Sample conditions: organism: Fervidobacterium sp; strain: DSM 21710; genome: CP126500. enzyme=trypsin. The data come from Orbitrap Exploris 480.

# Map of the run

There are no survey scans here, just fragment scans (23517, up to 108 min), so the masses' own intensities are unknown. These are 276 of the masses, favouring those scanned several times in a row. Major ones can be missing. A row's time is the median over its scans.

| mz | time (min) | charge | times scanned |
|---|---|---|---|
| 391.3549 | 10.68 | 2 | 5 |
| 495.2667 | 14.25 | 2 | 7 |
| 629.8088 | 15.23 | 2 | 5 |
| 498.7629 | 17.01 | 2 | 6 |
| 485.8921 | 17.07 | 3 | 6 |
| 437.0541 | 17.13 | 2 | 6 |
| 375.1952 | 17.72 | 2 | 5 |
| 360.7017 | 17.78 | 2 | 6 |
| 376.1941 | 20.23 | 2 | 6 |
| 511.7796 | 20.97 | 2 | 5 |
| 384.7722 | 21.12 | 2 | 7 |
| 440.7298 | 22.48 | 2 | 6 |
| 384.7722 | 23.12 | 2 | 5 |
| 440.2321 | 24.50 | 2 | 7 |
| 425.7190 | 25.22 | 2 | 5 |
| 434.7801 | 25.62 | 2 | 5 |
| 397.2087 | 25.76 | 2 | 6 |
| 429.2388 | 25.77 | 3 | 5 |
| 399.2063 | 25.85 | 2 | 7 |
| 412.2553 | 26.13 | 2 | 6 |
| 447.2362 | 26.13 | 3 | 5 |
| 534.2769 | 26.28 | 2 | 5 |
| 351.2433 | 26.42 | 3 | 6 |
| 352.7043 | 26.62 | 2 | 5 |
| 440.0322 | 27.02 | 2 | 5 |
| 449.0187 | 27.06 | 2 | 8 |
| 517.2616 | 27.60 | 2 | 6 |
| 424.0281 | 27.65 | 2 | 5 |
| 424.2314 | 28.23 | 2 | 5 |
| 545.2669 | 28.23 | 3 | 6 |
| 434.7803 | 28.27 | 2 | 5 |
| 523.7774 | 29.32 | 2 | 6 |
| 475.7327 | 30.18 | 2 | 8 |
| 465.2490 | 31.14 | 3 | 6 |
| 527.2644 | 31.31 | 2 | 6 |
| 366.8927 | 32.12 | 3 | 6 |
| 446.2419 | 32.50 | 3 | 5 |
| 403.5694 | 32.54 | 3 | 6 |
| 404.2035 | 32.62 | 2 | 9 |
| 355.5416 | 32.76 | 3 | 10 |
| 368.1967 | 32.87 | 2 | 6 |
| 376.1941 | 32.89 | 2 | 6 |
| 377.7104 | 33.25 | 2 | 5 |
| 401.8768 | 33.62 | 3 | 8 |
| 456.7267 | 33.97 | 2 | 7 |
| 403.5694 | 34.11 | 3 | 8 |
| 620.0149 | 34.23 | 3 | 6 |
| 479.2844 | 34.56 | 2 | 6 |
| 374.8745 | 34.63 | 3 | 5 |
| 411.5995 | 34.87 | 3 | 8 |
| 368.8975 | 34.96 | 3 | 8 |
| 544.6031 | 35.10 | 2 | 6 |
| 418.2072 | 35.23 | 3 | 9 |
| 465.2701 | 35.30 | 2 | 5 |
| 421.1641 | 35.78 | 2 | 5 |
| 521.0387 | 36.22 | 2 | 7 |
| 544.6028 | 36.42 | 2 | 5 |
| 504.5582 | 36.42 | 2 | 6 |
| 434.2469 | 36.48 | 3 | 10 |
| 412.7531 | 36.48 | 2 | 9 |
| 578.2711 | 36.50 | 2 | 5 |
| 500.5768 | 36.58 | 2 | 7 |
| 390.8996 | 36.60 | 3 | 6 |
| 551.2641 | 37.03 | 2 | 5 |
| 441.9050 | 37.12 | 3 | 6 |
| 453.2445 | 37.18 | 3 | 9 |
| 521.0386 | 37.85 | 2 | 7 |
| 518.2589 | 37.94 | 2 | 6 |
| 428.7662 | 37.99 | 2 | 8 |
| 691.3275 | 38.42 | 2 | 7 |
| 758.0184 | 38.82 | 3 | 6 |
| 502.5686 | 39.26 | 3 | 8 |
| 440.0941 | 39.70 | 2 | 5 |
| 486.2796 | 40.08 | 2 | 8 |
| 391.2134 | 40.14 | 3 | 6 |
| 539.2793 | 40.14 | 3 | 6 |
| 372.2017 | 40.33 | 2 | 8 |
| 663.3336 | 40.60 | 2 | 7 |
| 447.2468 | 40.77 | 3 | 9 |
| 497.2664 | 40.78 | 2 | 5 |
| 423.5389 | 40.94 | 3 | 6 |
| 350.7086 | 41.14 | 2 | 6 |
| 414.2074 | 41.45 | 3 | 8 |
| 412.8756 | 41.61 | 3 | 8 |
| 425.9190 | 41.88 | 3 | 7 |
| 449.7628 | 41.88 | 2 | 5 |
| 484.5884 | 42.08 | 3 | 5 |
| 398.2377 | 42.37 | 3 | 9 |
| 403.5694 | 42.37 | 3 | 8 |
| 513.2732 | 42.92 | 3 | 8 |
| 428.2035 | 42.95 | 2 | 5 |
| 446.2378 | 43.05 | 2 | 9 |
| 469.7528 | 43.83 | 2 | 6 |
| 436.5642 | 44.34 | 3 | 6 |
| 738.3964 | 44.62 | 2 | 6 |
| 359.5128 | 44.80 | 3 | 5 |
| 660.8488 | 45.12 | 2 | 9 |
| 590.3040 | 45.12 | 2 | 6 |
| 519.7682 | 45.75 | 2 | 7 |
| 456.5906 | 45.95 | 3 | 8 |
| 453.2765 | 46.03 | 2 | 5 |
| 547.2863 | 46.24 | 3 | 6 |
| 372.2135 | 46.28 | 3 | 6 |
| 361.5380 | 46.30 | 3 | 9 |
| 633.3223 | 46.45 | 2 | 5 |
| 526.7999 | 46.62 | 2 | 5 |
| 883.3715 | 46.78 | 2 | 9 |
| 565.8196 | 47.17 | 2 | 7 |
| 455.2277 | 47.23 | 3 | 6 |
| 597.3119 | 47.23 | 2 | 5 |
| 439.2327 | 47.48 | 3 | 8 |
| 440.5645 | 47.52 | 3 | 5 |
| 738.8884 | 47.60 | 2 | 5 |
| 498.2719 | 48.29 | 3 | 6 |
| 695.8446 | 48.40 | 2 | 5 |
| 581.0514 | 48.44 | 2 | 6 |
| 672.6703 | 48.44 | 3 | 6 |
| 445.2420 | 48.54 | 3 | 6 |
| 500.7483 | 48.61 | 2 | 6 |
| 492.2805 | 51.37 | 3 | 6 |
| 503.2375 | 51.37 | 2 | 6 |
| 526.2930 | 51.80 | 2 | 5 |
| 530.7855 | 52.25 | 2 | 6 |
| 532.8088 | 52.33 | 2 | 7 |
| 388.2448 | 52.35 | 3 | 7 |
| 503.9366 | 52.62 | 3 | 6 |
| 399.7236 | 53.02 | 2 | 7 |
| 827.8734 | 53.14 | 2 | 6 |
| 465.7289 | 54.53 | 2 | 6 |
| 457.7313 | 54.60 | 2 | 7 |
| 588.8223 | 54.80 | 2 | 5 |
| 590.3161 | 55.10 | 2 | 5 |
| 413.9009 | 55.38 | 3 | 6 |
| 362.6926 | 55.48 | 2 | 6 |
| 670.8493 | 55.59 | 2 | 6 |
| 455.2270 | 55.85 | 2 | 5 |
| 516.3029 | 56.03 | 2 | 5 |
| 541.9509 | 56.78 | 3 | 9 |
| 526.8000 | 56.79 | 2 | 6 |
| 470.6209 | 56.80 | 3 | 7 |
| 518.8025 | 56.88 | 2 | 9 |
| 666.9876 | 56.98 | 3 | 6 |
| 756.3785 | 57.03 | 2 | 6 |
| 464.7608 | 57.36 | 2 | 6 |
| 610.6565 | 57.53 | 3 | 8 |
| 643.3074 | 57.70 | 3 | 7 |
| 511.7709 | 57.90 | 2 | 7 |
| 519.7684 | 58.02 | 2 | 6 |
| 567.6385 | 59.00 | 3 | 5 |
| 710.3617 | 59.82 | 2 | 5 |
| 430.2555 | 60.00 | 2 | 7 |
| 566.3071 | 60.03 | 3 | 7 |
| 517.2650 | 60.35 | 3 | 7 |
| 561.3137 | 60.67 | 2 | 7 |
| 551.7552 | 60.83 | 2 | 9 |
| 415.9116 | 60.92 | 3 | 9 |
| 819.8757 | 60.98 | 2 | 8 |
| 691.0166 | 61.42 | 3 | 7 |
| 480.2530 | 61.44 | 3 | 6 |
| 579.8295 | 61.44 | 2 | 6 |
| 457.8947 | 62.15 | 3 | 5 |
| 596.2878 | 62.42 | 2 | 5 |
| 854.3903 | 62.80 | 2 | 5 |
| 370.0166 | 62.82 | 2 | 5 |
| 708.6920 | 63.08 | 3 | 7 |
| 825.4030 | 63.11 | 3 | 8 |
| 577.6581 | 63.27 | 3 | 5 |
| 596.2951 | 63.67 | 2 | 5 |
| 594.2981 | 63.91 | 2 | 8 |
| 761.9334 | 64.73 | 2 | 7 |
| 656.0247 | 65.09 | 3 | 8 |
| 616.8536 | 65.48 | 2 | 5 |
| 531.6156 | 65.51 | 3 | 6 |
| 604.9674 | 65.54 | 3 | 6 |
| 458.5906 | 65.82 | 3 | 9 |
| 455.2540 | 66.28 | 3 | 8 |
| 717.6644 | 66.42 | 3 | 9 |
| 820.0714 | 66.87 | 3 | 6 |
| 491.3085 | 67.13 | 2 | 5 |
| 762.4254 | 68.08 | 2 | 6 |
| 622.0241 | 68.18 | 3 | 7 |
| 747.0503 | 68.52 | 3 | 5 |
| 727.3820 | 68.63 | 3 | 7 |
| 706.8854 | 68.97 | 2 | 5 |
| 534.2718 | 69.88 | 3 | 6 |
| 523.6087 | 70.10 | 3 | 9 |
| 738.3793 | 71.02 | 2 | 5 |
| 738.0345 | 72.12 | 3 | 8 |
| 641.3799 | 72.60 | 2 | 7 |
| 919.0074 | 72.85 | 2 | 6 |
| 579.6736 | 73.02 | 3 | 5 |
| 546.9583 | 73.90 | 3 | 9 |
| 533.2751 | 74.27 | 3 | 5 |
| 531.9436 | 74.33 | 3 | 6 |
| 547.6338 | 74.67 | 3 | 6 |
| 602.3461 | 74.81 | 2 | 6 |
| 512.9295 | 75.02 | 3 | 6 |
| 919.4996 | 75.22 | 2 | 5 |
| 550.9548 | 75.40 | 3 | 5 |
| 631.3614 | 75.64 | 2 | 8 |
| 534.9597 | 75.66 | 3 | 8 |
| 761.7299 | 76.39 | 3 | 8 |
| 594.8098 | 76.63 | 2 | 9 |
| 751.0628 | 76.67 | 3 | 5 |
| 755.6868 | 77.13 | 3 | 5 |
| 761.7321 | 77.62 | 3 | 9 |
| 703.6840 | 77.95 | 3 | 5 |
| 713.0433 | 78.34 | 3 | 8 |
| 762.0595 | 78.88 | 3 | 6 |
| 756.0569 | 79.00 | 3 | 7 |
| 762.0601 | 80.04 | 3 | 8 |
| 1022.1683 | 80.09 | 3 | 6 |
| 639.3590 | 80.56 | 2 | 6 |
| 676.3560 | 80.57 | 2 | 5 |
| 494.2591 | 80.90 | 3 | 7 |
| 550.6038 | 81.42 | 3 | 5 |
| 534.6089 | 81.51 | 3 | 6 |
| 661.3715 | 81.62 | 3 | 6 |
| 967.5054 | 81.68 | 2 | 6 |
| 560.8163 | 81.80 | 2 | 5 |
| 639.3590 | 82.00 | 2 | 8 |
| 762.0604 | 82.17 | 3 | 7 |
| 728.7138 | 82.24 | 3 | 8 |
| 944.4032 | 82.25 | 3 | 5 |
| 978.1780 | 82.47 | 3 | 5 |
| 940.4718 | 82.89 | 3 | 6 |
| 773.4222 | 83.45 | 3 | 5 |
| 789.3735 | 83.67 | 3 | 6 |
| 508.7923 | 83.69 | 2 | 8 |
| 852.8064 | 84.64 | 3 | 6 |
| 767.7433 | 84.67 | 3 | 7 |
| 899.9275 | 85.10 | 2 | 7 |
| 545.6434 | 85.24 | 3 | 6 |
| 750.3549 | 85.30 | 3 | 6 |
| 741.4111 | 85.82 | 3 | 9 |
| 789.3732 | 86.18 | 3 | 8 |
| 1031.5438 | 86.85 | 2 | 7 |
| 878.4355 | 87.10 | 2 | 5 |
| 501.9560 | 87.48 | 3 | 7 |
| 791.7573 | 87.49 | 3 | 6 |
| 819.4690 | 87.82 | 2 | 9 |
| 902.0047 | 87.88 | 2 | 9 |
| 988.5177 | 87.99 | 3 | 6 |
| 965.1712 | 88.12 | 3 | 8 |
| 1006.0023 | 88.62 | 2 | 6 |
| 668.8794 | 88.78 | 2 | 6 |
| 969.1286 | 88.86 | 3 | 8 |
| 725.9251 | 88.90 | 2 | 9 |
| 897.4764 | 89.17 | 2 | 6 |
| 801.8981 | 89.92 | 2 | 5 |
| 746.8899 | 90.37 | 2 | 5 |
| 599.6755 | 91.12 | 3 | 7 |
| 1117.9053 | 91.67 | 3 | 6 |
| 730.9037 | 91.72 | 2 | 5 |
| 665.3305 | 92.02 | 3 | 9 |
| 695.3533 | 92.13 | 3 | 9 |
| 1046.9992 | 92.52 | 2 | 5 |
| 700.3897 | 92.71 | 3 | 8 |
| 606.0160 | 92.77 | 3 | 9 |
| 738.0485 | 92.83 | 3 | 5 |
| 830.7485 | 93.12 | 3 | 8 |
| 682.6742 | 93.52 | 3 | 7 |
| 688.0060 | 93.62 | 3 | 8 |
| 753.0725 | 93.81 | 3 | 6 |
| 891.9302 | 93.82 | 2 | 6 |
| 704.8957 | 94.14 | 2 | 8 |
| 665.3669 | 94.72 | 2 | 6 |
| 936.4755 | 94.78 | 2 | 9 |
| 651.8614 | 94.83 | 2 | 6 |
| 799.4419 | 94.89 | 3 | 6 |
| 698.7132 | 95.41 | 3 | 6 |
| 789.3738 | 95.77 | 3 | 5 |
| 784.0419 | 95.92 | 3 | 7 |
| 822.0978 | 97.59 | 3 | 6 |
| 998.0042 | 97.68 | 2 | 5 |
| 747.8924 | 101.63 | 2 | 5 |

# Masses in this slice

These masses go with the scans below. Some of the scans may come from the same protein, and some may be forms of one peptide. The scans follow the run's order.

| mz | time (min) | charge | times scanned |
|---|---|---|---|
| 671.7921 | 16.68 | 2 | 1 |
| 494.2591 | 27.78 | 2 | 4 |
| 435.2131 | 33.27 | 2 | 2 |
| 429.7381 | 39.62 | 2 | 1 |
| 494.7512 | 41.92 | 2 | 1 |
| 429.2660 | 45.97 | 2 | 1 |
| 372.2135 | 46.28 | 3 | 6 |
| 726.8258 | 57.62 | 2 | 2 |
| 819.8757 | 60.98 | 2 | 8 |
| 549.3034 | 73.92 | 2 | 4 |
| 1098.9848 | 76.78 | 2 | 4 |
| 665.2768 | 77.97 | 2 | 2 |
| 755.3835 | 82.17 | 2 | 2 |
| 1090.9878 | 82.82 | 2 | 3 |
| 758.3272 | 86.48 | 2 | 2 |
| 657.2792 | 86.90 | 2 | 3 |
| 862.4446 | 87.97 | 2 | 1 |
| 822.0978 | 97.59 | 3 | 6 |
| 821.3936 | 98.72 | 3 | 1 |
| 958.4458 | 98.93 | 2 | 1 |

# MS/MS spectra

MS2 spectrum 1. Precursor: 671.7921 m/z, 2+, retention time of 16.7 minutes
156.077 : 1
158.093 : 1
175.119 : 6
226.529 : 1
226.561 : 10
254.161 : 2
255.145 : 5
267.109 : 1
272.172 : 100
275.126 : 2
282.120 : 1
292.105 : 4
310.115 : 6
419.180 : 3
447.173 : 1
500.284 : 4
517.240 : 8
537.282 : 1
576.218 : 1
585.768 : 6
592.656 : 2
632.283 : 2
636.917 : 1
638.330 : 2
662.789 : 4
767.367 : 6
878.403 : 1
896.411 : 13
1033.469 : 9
Peptide call: GDHHEETSGAFR 0.99
Fragment ions:
156.077 : 1 unknown
158.093 : 1 y1-NH3
175.119 : 6 y1
226.529 : 1 unknown
226.561 : 10 unknown
254.161 : 2 unknown
255.145 : 5 unknown
267.109 : 1 unknown
272.172 : 100 unknown
275.126 : 2 unknown
282.120 : 1 a3
292.105 : 4 b3-H2O
310.115 : 6 b3
419.180 : 3 a4
447.173 : 1 b4
500.284 : 4 unknown
517.240 : 8 y9++
537.282 : 1 y5
576.218 : 1 b5
585.768 : 6 y10++
592.656 : 2 unknown
632.283 : 2 unknown
636.917 : 1 unknown
638.330 : 2 y6
662.789 : 4 parent-H2O++
767.367 : 6 y7
878.403 : 1 y8-H2O
896.411 : 13 y8
1033.469 : 9 y9

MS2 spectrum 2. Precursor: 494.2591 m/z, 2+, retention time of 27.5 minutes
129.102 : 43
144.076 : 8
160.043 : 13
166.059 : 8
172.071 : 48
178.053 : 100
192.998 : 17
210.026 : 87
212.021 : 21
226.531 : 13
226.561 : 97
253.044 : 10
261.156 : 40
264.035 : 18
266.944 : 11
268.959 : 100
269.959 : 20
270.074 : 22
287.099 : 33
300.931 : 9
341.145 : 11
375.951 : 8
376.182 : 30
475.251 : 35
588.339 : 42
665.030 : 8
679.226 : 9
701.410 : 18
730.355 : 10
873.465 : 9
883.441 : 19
Peptide call: NGDILVDNK 0.99
Fragment ions:
129.102 : 43 y1-H2O
144.076 : 8 a2
160.043 : 13 unknown
166.059 : 8 unknown
172.071 : 48 b2
178.053 : 100 unknown
192.998 : 17 unknown
210.026 : 87 unknown
212.021 : 21 unknown
226.531 : 13 unknown
226.561 : 97 unknown
253.044 : 10 unknown
261.156 : 40 y2
264.035 : 18 unknown
266.944 : 11 unknown
268.959 : 100 unknown
269.959 : 20 unknown
270.074 : 22 b3-NH3
287.099 : 33 b3
300.931 : 9 unknown
341.145 : 11 unknown
375.951 : 8 unknown
376.182 : 30 y3
475.251 : 35 y4
588.339 : 42 y5
665.030 : 8 unknown
679.226 : 9 unknown
701.410 : 18 y6
730.355 : 10 unknown
873.465 : 9 y8
883.441 : 19 unknown

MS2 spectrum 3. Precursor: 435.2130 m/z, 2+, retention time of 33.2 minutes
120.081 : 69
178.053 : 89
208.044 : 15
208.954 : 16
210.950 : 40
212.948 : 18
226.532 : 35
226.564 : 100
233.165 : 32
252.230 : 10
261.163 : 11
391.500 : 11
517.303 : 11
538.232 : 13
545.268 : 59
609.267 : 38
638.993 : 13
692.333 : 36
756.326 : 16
Peptide call: IFASM[Oxidation]ER 0.98
Fragment ions:
120.081 : 69 imm F
178.053 : 89 unknown
208.044 : 15 unknown
208.954 : 16 unknown
210.950 : 40 unknown
212.948 : 18 unknown
226.532 : 35 unknown
226.564 : 100 unknown
233.165 : 32 a2
252.230 : 10 unknown
261.163 : 11 b2
391.500 : 11 unknown
517.303 : 11 unknown
538.232 : 13 y4
545.268 : 59 y5-CH4SO
609.267 : 38 y5
638.993 : 13 unknown
692.333 : 36 y6-CH4SO
756.326 : 16 y6

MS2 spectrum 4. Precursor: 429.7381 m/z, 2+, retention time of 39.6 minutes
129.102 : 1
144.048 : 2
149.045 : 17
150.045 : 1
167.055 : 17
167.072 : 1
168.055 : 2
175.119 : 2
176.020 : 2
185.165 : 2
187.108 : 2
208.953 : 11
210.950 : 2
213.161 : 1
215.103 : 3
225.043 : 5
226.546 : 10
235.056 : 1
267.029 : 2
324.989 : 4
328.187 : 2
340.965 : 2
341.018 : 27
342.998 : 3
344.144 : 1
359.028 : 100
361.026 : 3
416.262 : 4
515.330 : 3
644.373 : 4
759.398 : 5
Peptide call: VDEVGIAR 0.90
Fragment ions:
129.102 : 1 unknown
144.048 : 2 unknown
149.045 : 17 unknown
150.045 : 1 unknown
167.055 : 17 unknown
167.072 : 1 unknown
168.055 : 2 unknown
175.119 : 2 y1
176.020 : 2 unknown
185.165 : 2 unknown
187.108 : 2 a2
208.953 : 11 unknown
210.950 : 2 unknown
213.161 : 1 unknown
215.103 : 3 b2
225.043 : 5 unknown
226.546 : 10 unknown
235.056 : 1 unknown
267.029 : 2 unknown
324.989 : 4 unknown
328.187 : 2 unknown
340.965 : 2 unknown
341.018 : 27 unknown
342.998 : 3 unknown
344.144 : 1 b3
359.028 : 100 unknown
361.026 : 3 unknown
416.262 : 4 y4
515.330 : 3 y5
644.373 : 4 y6
759.398 : 5 y7

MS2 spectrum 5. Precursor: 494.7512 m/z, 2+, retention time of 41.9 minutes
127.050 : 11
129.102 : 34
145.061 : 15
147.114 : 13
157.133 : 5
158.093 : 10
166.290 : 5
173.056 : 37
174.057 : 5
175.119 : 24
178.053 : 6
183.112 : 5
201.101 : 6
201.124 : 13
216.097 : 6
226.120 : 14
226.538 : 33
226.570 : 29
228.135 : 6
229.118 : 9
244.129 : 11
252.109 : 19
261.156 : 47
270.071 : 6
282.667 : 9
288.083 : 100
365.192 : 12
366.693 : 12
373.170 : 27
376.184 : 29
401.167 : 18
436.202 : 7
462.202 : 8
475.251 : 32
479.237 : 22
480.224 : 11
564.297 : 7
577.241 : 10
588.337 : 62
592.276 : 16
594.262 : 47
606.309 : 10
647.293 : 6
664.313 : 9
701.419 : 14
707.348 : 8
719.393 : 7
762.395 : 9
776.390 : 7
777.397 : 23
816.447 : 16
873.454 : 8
Against scan 2, the neutral mass is about 0.98 Da heavier. Recurring here: that scan's y2, y3, y4, y5 and y6. Shifted by that mass: scan 2's b2 to 173.06, b3 to 288.08.
Peptide call: N[Deamidated]GDILVDNK 0.98
Fragment ions:
127.050 : 11 unknown
129.102 : 34 y1-H2O
145.061 : 15 a2
147.114 : 13 y1
157.133 : 5 unknown
158.093 : 10 unknown
166.290 : 5 unknown
173.056 : 37 b2
174.057 : 5 unknown
175.119 : 24 unknown
178.053 : 6 unknown
183.112 : 5 unknown
201.101 : 6 unknown
201.124 : 13 internal-DI-CO
216.097 : 6 unknown
226.120 : 14 unknown
226.538 : 33 unknown
226.570 : 29 unknown
228.135 : 6 unknown
229.118 : 9 internal-DI
244.129 : 11 y2-NH3
252.109 : 19 unknown
261.156 : 47 y2
270.071 : 6 b3-H2O
282.667 : 9 unknown
288.083 : 100 b3
365.192 : 12 unknown
366.693 : 12 unknown
373.170 : 27 a4
376.184 : 29 y3
401.167 : 18 b4
436.202 : 7 unknown
462.202 : 8 unknown
475.251 : 32 y4
479.237 : 22 unknown
480.224 : 11 unknown
564.297 : 7 unknown
577.241 : 10 unknown
588.337 : 62 y5
592.276 : 16 unknown
594.262 : 47 unknown
606.309 : 10 unknown
647.293 : 6 unknown
664.313 : 9 unknown
701.419 : 14 y6
707.348 : 8 unknown
719.393 : 7 unknown
762.395 : 9 unknown
776.390 : 7 unknown
777.397 : 23 unknown
816.447 : 16 y7
873.454 : 8 unknown

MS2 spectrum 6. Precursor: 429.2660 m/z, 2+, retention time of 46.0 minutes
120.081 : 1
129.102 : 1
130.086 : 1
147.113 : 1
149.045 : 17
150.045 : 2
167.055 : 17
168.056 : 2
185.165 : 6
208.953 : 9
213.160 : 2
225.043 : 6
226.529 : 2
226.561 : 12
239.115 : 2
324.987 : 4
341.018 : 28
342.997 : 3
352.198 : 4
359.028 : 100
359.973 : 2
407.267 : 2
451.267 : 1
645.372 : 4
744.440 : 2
Peptide call: LVTHLFK 0.60
Fragment ions:
120.081 : 1 imm F
129.102 : 1 y1-H2O
130.086 : 1 y1-NH3
147.113 : 1 y1
149.045 : 17 unknown
150.045 : 2 unknown
167.055 : 17 unknown
168.056 : 2 unknown
185.165 : 6 a2
208.953 : 9 unknown
213.160 : 2 b2
225.043 : 6 unknown
226.529 : 2 unknown
226.561 : 12 unknown
239.115 : 2 unknown
324.987 : 4 unknown
341.018 : 28 unknown
342.997 : 3 unknown
352.198 : 4 unknown
359.028 : 100 unknown
359.973 : 2 unknown
407.267 : 2 y3
451.267 : 1 b4
645.372 : 4 y5
744.440 : 2 y6

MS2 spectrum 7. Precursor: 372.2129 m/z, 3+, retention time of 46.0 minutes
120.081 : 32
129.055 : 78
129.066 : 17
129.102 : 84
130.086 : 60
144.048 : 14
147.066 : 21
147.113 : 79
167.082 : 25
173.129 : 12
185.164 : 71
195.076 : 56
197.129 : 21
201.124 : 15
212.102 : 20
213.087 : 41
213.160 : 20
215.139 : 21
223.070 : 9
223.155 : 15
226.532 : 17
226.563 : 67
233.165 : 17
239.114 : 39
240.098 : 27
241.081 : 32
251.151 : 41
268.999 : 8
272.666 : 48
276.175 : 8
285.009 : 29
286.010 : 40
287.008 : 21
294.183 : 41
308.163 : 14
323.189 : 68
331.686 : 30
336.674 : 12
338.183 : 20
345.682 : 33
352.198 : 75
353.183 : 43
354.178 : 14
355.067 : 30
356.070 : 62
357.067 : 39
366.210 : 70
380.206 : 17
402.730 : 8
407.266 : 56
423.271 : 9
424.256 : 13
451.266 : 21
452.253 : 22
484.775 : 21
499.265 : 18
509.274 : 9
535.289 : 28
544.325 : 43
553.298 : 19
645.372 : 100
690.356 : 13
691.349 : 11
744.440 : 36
Peptide call: QELVTHLFK 0.99
Fragment ions:
120.081 : 32 imm F
129.055 : 78 unknown
129.066 : 17 unknown
129.102 : 84 y1-H2O
130.086 : 60 y1-NH3
144.048 : 14 unknown
147.066 : 21 unknown
147.113 : 79 y1
167.082 : 25 unknown
173.129 : 12 internal-VT-CO
185.164 : 71 internal-LV-CO
195.076 : 56 unknown
197.129 : 21 unknown
201.124 : 15 internal-VT
212.102 : 20 unknown
213.087 : 41 unknown
213.160 : 20 internal-LV
215.139 : 21 unknown
223.070 : 9 unknown
223.155 : 15 internal-HL-CO
226.532 : 17 unknown
226.563 : 67 unknown
233.165 : 17 unknown
239.114 : 39 internal-TH
240.098 : 27 b2-H2O
241.081 : 32 b2-NH3
251.151 : 41 internal-HL
268.999 : 8 unknown
272.666 : 48 y4++
276.175 : 8 unknown
285.009 : 29 unknown
286.010 : 40 unknown
287.008 : 21 unknown
294.183 : 41 y2
308.163 : 14 unknown
323.189 : 68 y5++
331.686 : 30 unknown
336.674 : 12 unknown
338.183 : 20 internal-VTH
345.682 : 33 b6-H2O++
352.198 : 75 internal-THL
353.183 : 43 b3-H2O
354.178 : 14 unknown
355.067 : 30 unknown
356.070 : 62 unknown
357.067 : 39 unknown
366.210 : 70 parent-H2O+++
380.206 : 17 unknown
402.730 : 8 unknown
407.266 : 56 y3
423.271 : 9 unknown
424.256 : 13 unknown
451.266 : 21 internal-LVTH
452.253 : 22 b4-H2O
484.775 : 21 unknown
499.265 : 18 internal-THLF
509.274 : 9 unknown
535.289 : 28 unknown
544.325 : 43 y4
553.298 : 19 b5-H2O
645.372 : 100 y5
690.356 : 13 b6-H2O
691.349 : 11 unknown
744.440 : 36 y6

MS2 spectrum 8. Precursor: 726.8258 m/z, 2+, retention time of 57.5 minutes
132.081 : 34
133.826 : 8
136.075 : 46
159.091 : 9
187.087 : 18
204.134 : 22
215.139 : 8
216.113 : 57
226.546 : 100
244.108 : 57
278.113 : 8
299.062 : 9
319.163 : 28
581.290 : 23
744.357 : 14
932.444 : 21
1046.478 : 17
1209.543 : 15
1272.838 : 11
Peptide call: GWYNSTYYVDGK 0.99
Fragment ions:
132.081 : 34 unknown
133.826 : 8 unknown
136.075 : 46 imm Y
159.091 : 9 imm W
187.087 : 18 unknown
204.134 : 22 y2
215.139 : 8 unknown
216.113 : 57 a2
226.546 : 100 unknown
244.108 : 57 b2
278.113 : 8 internal-YN
299.062 : 9 unknown
319.163 : 28 y3
581.290 : 23 y5
744.357 : 14 y6
932.444 : 21 y8
1046.478 : 17 y9
1209.543 : 15 y10
1272.838 : 11 unknown

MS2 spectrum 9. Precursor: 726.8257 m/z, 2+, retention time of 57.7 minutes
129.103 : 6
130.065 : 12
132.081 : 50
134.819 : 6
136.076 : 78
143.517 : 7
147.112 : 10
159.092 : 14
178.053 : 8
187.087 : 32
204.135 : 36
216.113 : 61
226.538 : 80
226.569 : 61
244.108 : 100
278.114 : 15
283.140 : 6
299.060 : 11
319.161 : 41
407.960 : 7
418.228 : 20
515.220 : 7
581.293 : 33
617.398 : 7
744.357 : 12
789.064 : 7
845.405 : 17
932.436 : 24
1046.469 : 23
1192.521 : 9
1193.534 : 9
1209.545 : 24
The same precursor as scan 8 and at about the same time. The peaks in common include scan 8's b2, y2, y3, y5, y6, y8, y9 and y10.
Peptide call: GWYNSTYYVDGK 0.99
Fragment ions:
129.103 : 6 y1-H2O
130.065 : 12 unknown
132.081 : 50 unknown
134.819 : 6 unknown
136.076 : 78 imm Y
143.517 : 7 unknown
147.112 : 10 y1
159.092 : 14 imm W
178.053 : 8 unknown
187.087 : 32 unknown
204.135 : 36 y2
216.113 : 61 a2
226.538 : 80 unknown
226.569 : 61 unknown
244.108 : 100 b2
278.114 : 15 internal-YN
283.140 : 6 unknown
299.060 : 11 unknown
319.161 : 41 y3
407.960 : 7 unknown
418.228 : 20 y4
515.220 : 7 unknown
581.293 : 33 y5
617.398 : 7 unknown
744.357 : 12 y6
789.064 : 7 unknown
845.405 : 17 y7
932.436 : 24 y8
1046.469 : 23 y9
1192.521 : 9 y10-NH3
1193.534 : 9 y10-NH3 isotope
1209.545 : 24 y10

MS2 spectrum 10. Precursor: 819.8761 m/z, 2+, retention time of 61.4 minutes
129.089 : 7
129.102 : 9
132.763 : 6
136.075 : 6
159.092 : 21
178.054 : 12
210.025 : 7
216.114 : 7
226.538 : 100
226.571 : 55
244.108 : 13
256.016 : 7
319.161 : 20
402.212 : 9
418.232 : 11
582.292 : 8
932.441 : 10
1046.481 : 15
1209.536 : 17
Relative to scan 8, the neutral mass is about 186.10 Da heavier. Recurring here: scan 8's y3, y8, y9 and y10.
Peptide call: VSGWYNSTYYVDGK 0.90
Fragment ions:
129.089 : 7 unknown
129.102 : 9 y1-H2O
132.763 : 6 unknown
136.075 : 6 imm Y
159.092 : 21 imm W
178.054 : 12 unknown
210.025 : 7 unknown
216.114 : 7 unknown
226.538 : 100 unknown
226.571 : 55 unknown
244.108 : 13 unknown
256.016 : 7 unknown
319.161 : 20 y3
402.212 : 9 unknown
418.232 : 11 y4
582.292 : 8 unknown
932.441 : 10 y8
1046.481 : 15 y9
1209.536 : 17 y10

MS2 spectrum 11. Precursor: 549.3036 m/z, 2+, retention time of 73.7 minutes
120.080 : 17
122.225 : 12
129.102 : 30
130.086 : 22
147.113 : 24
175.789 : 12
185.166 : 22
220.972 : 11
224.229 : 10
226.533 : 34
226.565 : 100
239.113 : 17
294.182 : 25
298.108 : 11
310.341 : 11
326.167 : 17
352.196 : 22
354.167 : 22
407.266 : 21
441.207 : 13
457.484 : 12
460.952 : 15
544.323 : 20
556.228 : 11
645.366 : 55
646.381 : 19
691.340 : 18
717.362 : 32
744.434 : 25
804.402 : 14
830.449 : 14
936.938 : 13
Relative to scan 7, this peptide measures about 17.02 Da lighter. Recurring here: that scan's y1, y2, y3, y4, y5 and y6.
Peptide call: [Gln->pyro-Glu]-QELVTHLFK 0.99
Fragment ions:
120.080 : 17 imm F
122.225 : 12 unknown
129.102 : 30 y1-H2O
130.086 : 22 y1-NH3
147.113 : 24 y1
175.789 : 12 unknown
185.166 : 22 unknown
220.972 : 11 unknown
224.229 : 10 unknown
226.533 : 34 unknown
226.565 : 100 unknown
239.113 : 17 unknown
294.182 : 25 y2
298.108 : 11 unknown
310.341 : 11 unknown
326.167 : 17 a3
352.196 : 22 internal-THL
354.167 : 22 b3
407.266 : 21 y3
441.207 : 13 unknown
457.484 : 12 unknown
460.952 : 15 unknown
544.323 : 20 y4
556.228 : 11 unknown
645.366 : 55 y5
646.381 : 19 unknown
691.340 : 18 b6
717.362 : 32 unknown
744.434 : 25 y6
804.402 : 14 unknown
830.449 : 14 unknown
936.938 : 13 unknown

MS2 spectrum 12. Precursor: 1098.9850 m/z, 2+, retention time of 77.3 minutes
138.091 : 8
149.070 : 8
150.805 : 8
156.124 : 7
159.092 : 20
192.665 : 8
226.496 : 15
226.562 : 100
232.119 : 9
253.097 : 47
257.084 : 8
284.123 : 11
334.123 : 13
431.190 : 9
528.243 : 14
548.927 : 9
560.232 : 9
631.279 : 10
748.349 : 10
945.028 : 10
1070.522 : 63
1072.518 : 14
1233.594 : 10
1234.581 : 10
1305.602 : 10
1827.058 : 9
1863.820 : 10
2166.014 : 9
Peptide call: WM[Oxidation]PGEFEAYPSTTGVYSMK 0.60
Fragment ions:
138.091 : 8 unknown
149.070 : 8 unknown
150.805 : 8 unknown
156.124 : 7 unknown
159.092 : 20 imm W
192.665 : 8 unknown
226.496 : 15 unknown
226.562 : 100 unknown
232.119 : 9 unknown
253.097 : 47 unknown
257.084 : 8 unknown
284.123 : 11 internal-PGE
334.123 : 13 b2
431.190 : 9 unknown
528.243 : 14 y4
548.927 : 9 unknown
560.232 : 9 internal-PGEFE
631.279 : 10 unknown
748.349 : 10 unknown
945.028 : 10 unknown
1070.522 : 63 y10
1072.518 : 14 unknown
1233.594 : 10 y11
1234.581 : 10 unknown
1305.602 : 10 unknown
1827.058 : 9 unknown
1863.820 : 10 y17
2166.014 : 9 unknown

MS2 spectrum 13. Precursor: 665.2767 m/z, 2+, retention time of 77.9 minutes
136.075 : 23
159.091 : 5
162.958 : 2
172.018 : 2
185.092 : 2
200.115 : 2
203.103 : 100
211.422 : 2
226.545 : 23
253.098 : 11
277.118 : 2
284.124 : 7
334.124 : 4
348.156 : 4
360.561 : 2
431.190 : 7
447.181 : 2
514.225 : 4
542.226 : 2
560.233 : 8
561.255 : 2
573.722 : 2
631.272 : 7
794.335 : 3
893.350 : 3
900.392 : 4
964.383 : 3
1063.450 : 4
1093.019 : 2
Peptide call: WM[Oxidation]PGEFEAYPS 0.80
Fragment ions:
136.075 : 23 imm Y
159.091 : 5 imm W
162.958 : 2 unknown
172.018 : 2 unknown
185.092 : 2 y2-H2O
200.115 : 2 unknown
203.103 : 100 y2
211.422 : 2 unknown
226.545 : 23 unknown
253.098 : 11 unknown
277.118 : 2 internal-EF
284.124 : 7 internal-PGE
334.124 : 4 b2
348.156 : 4 y3-H2O
360.561 : 2 unknown
431.190 : 7 internal-PGEF
447.181 : 2 unknown
514.225 : 4 unknown
542.226 : 2 unknown
560.233 : 8 internal-PGEFE
561.255 : 2 unknown
573.722 : 2 unknown
631.272 : 7 internal-PGEFEA
794.335 : 3 unknown
893.350 : 3 b7
900.392 : 4 b8-CH4SO
964.383 : 3 b8
1063.450 : 4 b9-CH4SO
1093.019 : 2 unknown

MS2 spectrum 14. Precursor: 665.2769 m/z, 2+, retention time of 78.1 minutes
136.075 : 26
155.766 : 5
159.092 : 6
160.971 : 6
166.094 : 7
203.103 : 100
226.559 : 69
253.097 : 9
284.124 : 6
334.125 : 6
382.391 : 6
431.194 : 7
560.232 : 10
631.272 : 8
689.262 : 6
Peptide call: WM[Oxidation]PGEFEAYPS 0.45
Fragment ions:
136.075 : 26 imm Y
155.766 : 5 unknown
159.092 : 6 imm W
160.971 : 6 unknown
166.094 : 7 unknown
203.103 : 100 y2
226.559 : 69 unknown
253.097 : 9 unknown
284.124 : 6 internal-PGE
334.125 : 6 b2
382.391 : 6 unknown
431.194 : 7 internal-PGEF
560.232 : 10 internal-PGEFE
631.272 : 8 internal-PGEFEA
689.262 : 6 unknown

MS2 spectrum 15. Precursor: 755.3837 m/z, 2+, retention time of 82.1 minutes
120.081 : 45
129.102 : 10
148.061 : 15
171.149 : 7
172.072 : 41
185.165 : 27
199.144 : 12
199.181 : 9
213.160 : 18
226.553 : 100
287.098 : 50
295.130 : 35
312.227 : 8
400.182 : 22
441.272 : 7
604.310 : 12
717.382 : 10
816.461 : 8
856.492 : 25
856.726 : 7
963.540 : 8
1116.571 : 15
Peptide call: NGDILVDNKFVFE 0.99
Fragment ions:
120.081 : 45 imm F
129.102 : 10 unknown
148.061 : 15 y1
171.149 : 7 unknown
172.072 : 41 b2
185.165 : 27 internal-LV-CO
199.144 : 12 unknown
199.181 : 9 unknown
213.160 : 18 internal-LV
226.553 : 100 unknown
287.098 : 50 b3
295.130 : 35 y2
312.227 : 8 unknown
400.182 : 22 b4
441.272 : 7 internal-DILV
604.310 : 12 unknown
717.382 : 10 unknown
816.461 : 8 unknown
856.492 : 25 unknown
856.726 : 7 unknown
963.540 : 8 unknown
1116.571 : 15 b10

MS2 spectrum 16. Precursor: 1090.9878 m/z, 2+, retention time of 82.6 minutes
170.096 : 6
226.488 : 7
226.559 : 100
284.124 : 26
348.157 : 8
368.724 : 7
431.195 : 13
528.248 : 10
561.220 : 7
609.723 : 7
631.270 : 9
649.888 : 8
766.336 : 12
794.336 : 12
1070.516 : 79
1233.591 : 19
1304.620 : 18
Peptide call: WMPGEFEAYPSTTGVYSMK 0.60
Fragment ions:
170.096 : 6 unknown
226.488 : 7 unknown
226.559 : 100 unknown
284.124 : 26 internal-PGE
348.157 : 8 y3-NH3
368.724 : 7 unknown
431.195 : 13 internal-PGEF
528.248 : 10 y4
561.220 : 7 unknown
609.723 : 7 unknown
631.270 : 9 internal-PGEFEA
649.888 : 8 unknown
766.336 : 12 unknown
794.336 : 12 unknown
1070.516 : 79 y10
1233.591 : 19 y11
1304.620 : 18 y12

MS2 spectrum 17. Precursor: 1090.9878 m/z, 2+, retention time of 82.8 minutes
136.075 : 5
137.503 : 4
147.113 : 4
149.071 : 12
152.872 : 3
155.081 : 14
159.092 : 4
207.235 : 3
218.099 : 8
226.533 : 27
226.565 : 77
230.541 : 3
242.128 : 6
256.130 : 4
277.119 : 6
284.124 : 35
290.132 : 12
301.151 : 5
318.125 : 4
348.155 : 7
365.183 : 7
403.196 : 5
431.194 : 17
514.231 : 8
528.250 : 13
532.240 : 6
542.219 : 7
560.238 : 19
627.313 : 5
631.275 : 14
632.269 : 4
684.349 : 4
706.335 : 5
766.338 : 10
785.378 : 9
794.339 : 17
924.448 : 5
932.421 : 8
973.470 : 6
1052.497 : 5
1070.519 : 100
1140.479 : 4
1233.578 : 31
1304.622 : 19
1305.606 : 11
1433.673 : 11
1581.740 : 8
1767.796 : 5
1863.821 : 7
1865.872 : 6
Peptide call: WMPGEFEAYPSTTGVYSMK 0.99
Fragment ions:
136.075 : 5 imm Y
137.503 : 4 unknown
147.113 : 4 y1
149.071 : 12 unknown
152.872 : 3 unknown
155.081 : 14 internal-PG
159.092 : 4 imm W
207.235 : 3 unknown
218.099 : 8 unknown
226.533 : 27 unknown
226.565 : 77 unknown
230.541 : 3 unknown
242.128 : 6 unknown
256.130 : 4 unknown
277.119 : 6 internal-EF
284.124 : 35 internal-PGE
290.132 : 12 a2
301.151 : 5 unknown
318.125 : 4 b2
348.155 : 7 y3-NH3
365.183 : 7 y3
403.196 : 5 unknown
431.194 : 17 internal-PGEF
514.231 : 8 unknown
528.250 : 13 y4
532.240 : 6 unknown
542.219 : 7 unknown
560.238 : 19 internal-PGEFE
627.313 : 5 y5
631.275 : 14 internal-PGEFEA
632.269 : 4 unknown
684.349 : 4 y6
706.335 : 5 unknown
766.338 : 10 unknown
785.378 : 9 y7
794.339 : 17 unknown
924.448 : 5 unknown
932.421 : 8 y17++
973.470 : 6 y9
1052.497 : 5 y10-H2O
1070.519 : 100 y10
1140.479 : 4 unknown
1233.578 : 31 y11
1304.622 : 19 y12
1305.606 : 11 unknown
1433.673 : 11 y13
1581.740 : 8 unknown
1767.796 : 5 unknown
1863.821 : 7 y17
1865.872 : 6 unknown

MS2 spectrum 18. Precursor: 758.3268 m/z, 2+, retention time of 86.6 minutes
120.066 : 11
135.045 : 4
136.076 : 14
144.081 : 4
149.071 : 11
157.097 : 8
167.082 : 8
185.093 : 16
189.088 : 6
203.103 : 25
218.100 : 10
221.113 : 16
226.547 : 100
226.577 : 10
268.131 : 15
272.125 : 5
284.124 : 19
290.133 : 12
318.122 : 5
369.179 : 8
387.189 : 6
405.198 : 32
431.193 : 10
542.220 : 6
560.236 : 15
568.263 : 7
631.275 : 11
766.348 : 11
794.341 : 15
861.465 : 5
Peptide call: WMPGEFEAYPSTT 0.90
Fragment ions:
120.066 : 11 y1
135.045 : 4 unknown
136.076 : 14 imm Y
144.081 : 4 unknown
149.071 : 11 unknown
157.097 : 8 unknown
167.082 : 8 unknown
185.093 : 16 unknown
189.088 : 6 unknown
203.103 : 25 y2-H2O
218.100 : 10 unknown
221.113 : 16 y2
226.547 : 100 unknown
226.577 : 10 unknown
268.131 : 15 unknown
272.125 : 5 unknown
284.124 : 19 internal-PGE
290.133 : 12 a2
318.122 : 5 unknown
369.179 : 8 unknown
387.189 : 6 a3
405.198 : 32 y4
431.193 : 10 internal-PGEF
542.220 : 6 unknown
560.236 : 15 internal-PGEFE
568.263 : 7 y5
631.275 : 11 internal-PGEFEA
766.348 : 11 unknown
794.341 : 15 unknown
861.465 : 5 unknown

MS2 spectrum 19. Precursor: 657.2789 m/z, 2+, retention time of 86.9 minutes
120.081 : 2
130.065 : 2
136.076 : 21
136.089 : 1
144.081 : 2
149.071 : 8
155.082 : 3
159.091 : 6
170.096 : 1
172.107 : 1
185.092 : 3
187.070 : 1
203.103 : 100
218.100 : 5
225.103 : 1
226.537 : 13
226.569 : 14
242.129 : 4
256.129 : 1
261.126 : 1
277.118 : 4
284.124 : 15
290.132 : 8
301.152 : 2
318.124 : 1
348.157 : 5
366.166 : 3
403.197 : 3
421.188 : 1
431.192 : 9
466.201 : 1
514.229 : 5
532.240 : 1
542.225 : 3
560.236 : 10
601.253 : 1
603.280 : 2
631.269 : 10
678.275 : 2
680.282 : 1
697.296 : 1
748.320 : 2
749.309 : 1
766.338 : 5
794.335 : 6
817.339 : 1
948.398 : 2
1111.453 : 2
Compared with scan 17, this peptide measures about 867.42 Da lighter. Shared peaks include that scan's b2. Moved by the same mass: scan 17's y10 to 203.10 (y2 here), y11 to 366.17 (y3 here).
Peptide call: WMPGEFEAYPS 0.99
Fragment ions:
120.081 : 2 imm F
130.065 : 2 unknown
136.076 : 21 imm Y
136.089 : 1 unknown
144.081 : 2 unknown
149.071 : 8 unknown
155.082 : 3 internal-PG
159.091 : 6 imm W
170.096 : 1 unknown
172.107 : 1 unknown
185.092 : 3 y2-H2O
187.070 : 1 internal-GE
203.103 : 100 y2
218.100 : 5 unknown
225.103 : 1 unknown
226.537 : 13 unknown
226.569 : 14 unknown
242.129 : 4 unknown
256.129 : 1 unknown
261.126 : 1 internal-YP
277.118 : 4 internal-EF
284.124 : 15 internal-PGE
290.132 : 8 a2
301.152 : 2 unknown
318.124 : 1 b2
348.157 : 5 y3-H2O
366.166 : 3 y3
403.197 : 3 unknown
421.188 : 1 unknown
431.192 : 9 internal-PGEF
466.201 : 1 unknown
514.229 : 5 unknown
532.240 : 1 unknown
542.225 : 3 unknown
560.236 : 10 internal-PGEFE
601.253 : 1 b5
603.280 : 2 unknown
631.269 : 10 internal-PGEFEA
678.275 : 2 unknown
680.282 : 1 unknown
697.296 : 1 unknown
748.320 : 2 b6
749.309 : 1 unknown
766.338 : 5 unknown
794.335 : 6 unknown
817.339 : 1 unknown
948.398 : 2 b8
1111.453 : 2 b9

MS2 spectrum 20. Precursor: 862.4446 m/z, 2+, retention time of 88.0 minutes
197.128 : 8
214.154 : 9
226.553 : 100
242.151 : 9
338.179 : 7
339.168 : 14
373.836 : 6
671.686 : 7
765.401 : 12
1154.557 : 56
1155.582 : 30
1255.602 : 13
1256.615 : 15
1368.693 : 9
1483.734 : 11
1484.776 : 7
Peptide call: QLNITPYEYWLQR 0.90
Fragment ions:
197.128 : 8 unknown
214.154 : 9 a2
226.553 : 100 unknown
242.151 : 9 b2
338.179 : 7 b3-H2O
339.168 : 14 b3-NH3
373.836 : 6 unknown
671.686 : 7 unknown
765.401 : 12 y5
1154.557 : 56 y8
1155.582 : 30 unknown
1255.602 : 13 y9
1256.615 : 15 y9 isotope
1368.693 : 9 y10
1483.734 : 11 unknown
1484.776 : 7 unknown

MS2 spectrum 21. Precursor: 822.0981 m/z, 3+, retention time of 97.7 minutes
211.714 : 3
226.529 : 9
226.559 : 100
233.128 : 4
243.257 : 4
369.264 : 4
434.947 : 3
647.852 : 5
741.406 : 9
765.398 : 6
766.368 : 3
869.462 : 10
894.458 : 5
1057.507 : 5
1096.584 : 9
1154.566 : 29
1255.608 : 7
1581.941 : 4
Against scan 20, this peptide measures about 740.40 Da heavier. Shared peaks include scan 20's y5, y8 and y9.
Peptide call: RLVWADQLNITPYEYWLQR 0.99
Fragment ions:
211.714 : 3 unknown
226.529 : 9 unknown
226.559 : 100 unknown
233.128 : 4 unknown
243.257 : 4 unknown
369.264 : 4 b3
434.947 : 3 unknown
647.852 : 5 unknown
741.406 : 9 b6
765.398 : 6 y5
766.368 : 3 unknown
869.462 : 10 b7
894.458 : 5 y6
1057.507 : 5 y7
1096.584 : 9 b9
1154.566 : 29 y8
1255.608 : 7 y9
1581.941 : 4 unknown

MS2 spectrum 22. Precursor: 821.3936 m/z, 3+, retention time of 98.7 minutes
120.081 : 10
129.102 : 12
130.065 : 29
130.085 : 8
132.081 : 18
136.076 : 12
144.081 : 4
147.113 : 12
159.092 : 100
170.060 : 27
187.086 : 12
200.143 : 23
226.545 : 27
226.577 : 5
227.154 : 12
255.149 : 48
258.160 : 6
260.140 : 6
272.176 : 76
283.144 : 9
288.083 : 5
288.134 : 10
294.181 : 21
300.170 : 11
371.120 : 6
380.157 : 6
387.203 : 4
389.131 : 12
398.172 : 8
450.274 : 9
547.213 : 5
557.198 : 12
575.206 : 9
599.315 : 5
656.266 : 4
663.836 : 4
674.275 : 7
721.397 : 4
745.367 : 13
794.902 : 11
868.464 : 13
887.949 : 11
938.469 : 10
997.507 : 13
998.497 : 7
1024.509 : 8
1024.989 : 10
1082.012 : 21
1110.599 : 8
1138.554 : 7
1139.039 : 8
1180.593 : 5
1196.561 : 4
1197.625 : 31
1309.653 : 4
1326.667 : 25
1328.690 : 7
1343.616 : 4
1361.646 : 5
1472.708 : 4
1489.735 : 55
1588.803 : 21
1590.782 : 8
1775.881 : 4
Peptide call: WLDGDTWVYESLEFRDGVFK 0.99
Fragment ions:
120.081 : 10 imm F
129.102 : 12 y1-H2O
130.065 : 29 unknown
130.085 : 8 y1-NH3
132.081 : 18 unknown
136.076 : 12 imm Y
144.081 : 4 unknown
147.113 : 12 y1
159.092 : 100 imm W
170.060 : 27 unknown
187.086 : 12 unknown
200.143 : 23 unknown
226.545 : 27 unknown
226.577 : 5 unknown
227.154 : 12 unknown
255.149 : 48 unknown
258.160 : 6 unknown
260.140 : 6 internal-TW-CO
272.176 : 76 a2
283.144 : 9 unknown
288.083 : 5 internal-DGD
288.134 : 10 internal-TW
294.181 : 21 y2
300.170 : 11 b2
371.120 : 6 unknown
380.157 : 6 unknown
387.203 : 4 a3
389.131 : 12 internal-DGDT
398.172 : 8 unknown
450.274 : 9 y4
547.213 : 5 unknown
557.198 : 12 unknown
575.206 : 9 unknown
599.315 : 5 y10++
656.266 : 4 unknown
663.836 : 4 y11++
674.275 : 7 unknown
721.397 : 4 y6
745.367 : 13 y12++
794.902 : 11 y13++
868.464 : 13 y7
887.949 : 11 y14++
938.469 : 10 y15++
997.507 : 13 y8
998.497 : 7 unknown
1024.509 : 8 y17++
1024.989 : 10 unknown
1082.012 : 21 y18++
1110.599 : 8 y9
1138.554 : 7 y19++
1139.039 : 8 unknown
1180.593 : 5 y10-NH3
1196.561 : 4 unknown
1197.625 : 31 y10
1309.653 : 4 y11-NH3
1326.667 : 25 y11
1328.690 : 7 unknown
1343.616 : 4 unknown
1361.646 : 5 unknown
1472.708 : 4 y12-NH3
1489.735 : 55 y12
1588.803 : 21 y13
1590.782 : 8 unknown
1775.881 : 4 unknown

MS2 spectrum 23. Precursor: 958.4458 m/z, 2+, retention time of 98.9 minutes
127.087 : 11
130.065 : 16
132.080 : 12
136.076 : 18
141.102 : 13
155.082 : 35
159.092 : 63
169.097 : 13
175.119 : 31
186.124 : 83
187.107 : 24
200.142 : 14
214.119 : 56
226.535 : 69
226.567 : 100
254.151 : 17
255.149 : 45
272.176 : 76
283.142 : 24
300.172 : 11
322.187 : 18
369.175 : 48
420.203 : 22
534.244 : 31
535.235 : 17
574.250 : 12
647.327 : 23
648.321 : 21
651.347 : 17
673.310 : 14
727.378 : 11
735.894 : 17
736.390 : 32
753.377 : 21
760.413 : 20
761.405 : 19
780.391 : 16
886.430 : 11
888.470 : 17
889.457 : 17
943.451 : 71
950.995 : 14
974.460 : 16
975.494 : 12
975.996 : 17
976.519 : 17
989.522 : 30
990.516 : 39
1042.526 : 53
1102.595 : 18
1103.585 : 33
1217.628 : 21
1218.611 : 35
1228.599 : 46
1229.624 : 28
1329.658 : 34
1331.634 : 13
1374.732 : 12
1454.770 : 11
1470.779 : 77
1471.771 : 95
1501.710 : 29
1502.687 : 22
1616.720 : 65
Compared with scan 22, the neutral mass is about 546.28 Da lighter. Recurring here: that scan's b2. Moved by the same mass: that scan's y6 to 175.12 (y1 here), y7 to 322.19 (y2 here), y10 to 651.35 (y5 here), y11 to 780.39 (y6 here), y12 to 943.45 (y7 here).
Peptide call: WLDGDTWVYESLEFR 0.99
Fragment ions:
127.087 : 11 unknown
130.065 : 16 unknown
132.080 : 12 unknown
136.076 : 18 imm Y
141.102 : 13 unknown
155.082 : 35 unknown
159.092 : 63 imm W
169.097 : 13 unknown
175.119 : 31 y1
186.124 : 83 unknown
187.107 : 24 unknown
200.142 : 14 unknown
214.119 : 56 unknown
226.535 : 69 unknown
226.567 : 100 unknown
254.151 : 17 unknown
255.149 : 45 unknown
272.176 : 76 a2
283.142 : 24 unknown
300.172 : 11 b2
322.187 : 18 y2
369.175 : 48 unknown
420.203 : 22 unknown
534.244 : 31 unknown
535.235 : 17 unknown
574.250 : 12 unknown
647.327 : 23 unknown
648.321 : 21 unknown
651.347 : 17 y5
673.310 : 14 unknown
727.378 : 11 unknown
735.894 : 17 unknown
736.390 : 32 unknown
753.377 : 21 unknown
760.413 : 20 unknown
761.405 : 19 unknown
780.391 : 16 y6
886.430 : 11 unknown
888.470 : 17 unknown
889.457 : 17 unknown
943.451 : 71 y7
950.995 : 14 unknown
974.460 : 16 unknown
975.494 : 12 unknown
975.996 : 17 unknown
976.519 : 17 unknown
989.522 : 30 unknown
990.516 : 39 unknown
1042.526 : 53 y8
1102.595 : 18 unknown
1103.585 : 33 unknown
1217.628 : 21 unknown
1218.611 : 35 unknown
1228.599 : 46 y9
1229.624 : 28 unknown
1329.658 : 34 y10
1331.634 : 13 unknown
1374.732 : 12 unknown
1454.770 : 11 unknown
1470.779 : 77 unknown
1471.771 : 95 unknown
1501.710 : 29 y12
1502.687 : 22 unknown
1616.720 : 65 y13

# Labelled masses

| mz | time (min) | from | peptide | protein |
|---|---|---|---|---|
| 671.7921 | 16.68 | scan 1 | GDHHEETSGAFR | EF-hand domain-containing protein (A0A7V4NFN0) |
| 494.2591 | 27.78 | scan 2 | NGDILVDNK | EF-hand domain-containing protein (A0A7V4NFN0) |
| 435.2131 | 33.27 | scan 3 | IFASM[Oxidation]ER | EF-hand domain-containing protein (A0A7V4NFN0) |
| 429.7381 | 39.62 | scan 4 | VDEVGIAR | EF-hand domain-containing protein (A0A7V4NFN0) |
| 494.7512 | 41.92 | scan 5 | N[Deamidated]GDILVDNK | EF-hand domain-containing protein (A0A7V4NFN0) |
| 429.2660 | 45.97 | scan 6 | LVTHLFK (uncertain) | EF-hand domain-containing protein (A0A7V4NFN0), if the peptide is right |
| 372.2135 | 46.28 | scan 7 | QELVTHLFK | EF-hand domain-containing protein (A0A7V4NFN0) |
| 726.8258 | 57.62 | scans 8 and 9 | GWYNSTYYVDGK | EF-hand domain-containing protein (A0A7V4NFN0) |
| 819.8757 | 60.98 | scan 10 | VSGWYNSTYYVDGK | EF-hand domain-containing protein (A0A7V4NFN0) |
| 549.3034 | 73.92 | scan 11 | [Gln->pyro-Glu]-QELVTHLFK | EF-hand domain-containing protein (A0A7V4NFN0) |
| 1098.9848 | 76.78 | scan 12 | WM[Oxidation]PGEFEAYPSTTGVYSMK (uncertain) | EF-hand domain-containing protein (A0A7V4NFN0), if the peptide is right |
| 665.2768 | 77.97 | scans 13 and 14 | WM[Oxidation]PGEFEAYPS (uncertain) | EF-hand domain-containing protein (A0A7V4NFN0), if the peptide is right |
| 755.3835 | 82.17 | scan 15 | NGDILVDNKFVFE | EF-hand domain-containing protein (A0A7V4NFN0) |
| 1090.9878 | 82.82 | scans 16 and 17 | WMPGEFEAYPSTTGVYSMK | EF-hand domain-containing protein (A0A7V4NFN0) |
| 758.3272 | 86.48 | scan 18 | WMPGEFEAYPSTT | EF-hand domain-containing protein (A0A7V4NFN0) |
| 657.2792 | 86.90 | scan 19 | WMPGEFEAYPS | EF-hand domain-containing protein (A0A7V4NFN0) |
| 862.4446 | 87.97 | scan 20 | QLNITPYEYWLQR | EF-hand domain-containing protein (A0A7V4NFN0) |
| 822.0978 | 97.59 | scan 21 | RLVWADQLNITPYEYWLQR | EF-hand domain-containing protein (A0A7V4NFN0) |
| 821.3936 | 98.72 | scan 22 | WLDGDTWVYESLEFRDGVFK | EF-hand domain-containing protein (A0A7V4NFN0) |
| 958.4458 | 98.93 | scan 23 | WLDGDTWVYESLEFR | EF-hand domain-containing protein (A0A7V4NFN0) |

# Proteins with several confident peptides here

- Scans 1, 2, 3, 4, 5, 7, 8, 9, 10, 11, 15, 17, 18, 19, 20, 21, 22 and 23: 15 peptides of EF-hand domain-containing protein (ENT78_06540, A0A7V4NFN0, Fervidobacterium pennivorans). These scans cover residues 151-172, 174-185, 215-236, 268-286, 316-322 and 352-390 of its 439 residues. Scans 6, 12, 13, 14 and 16 may belong here too.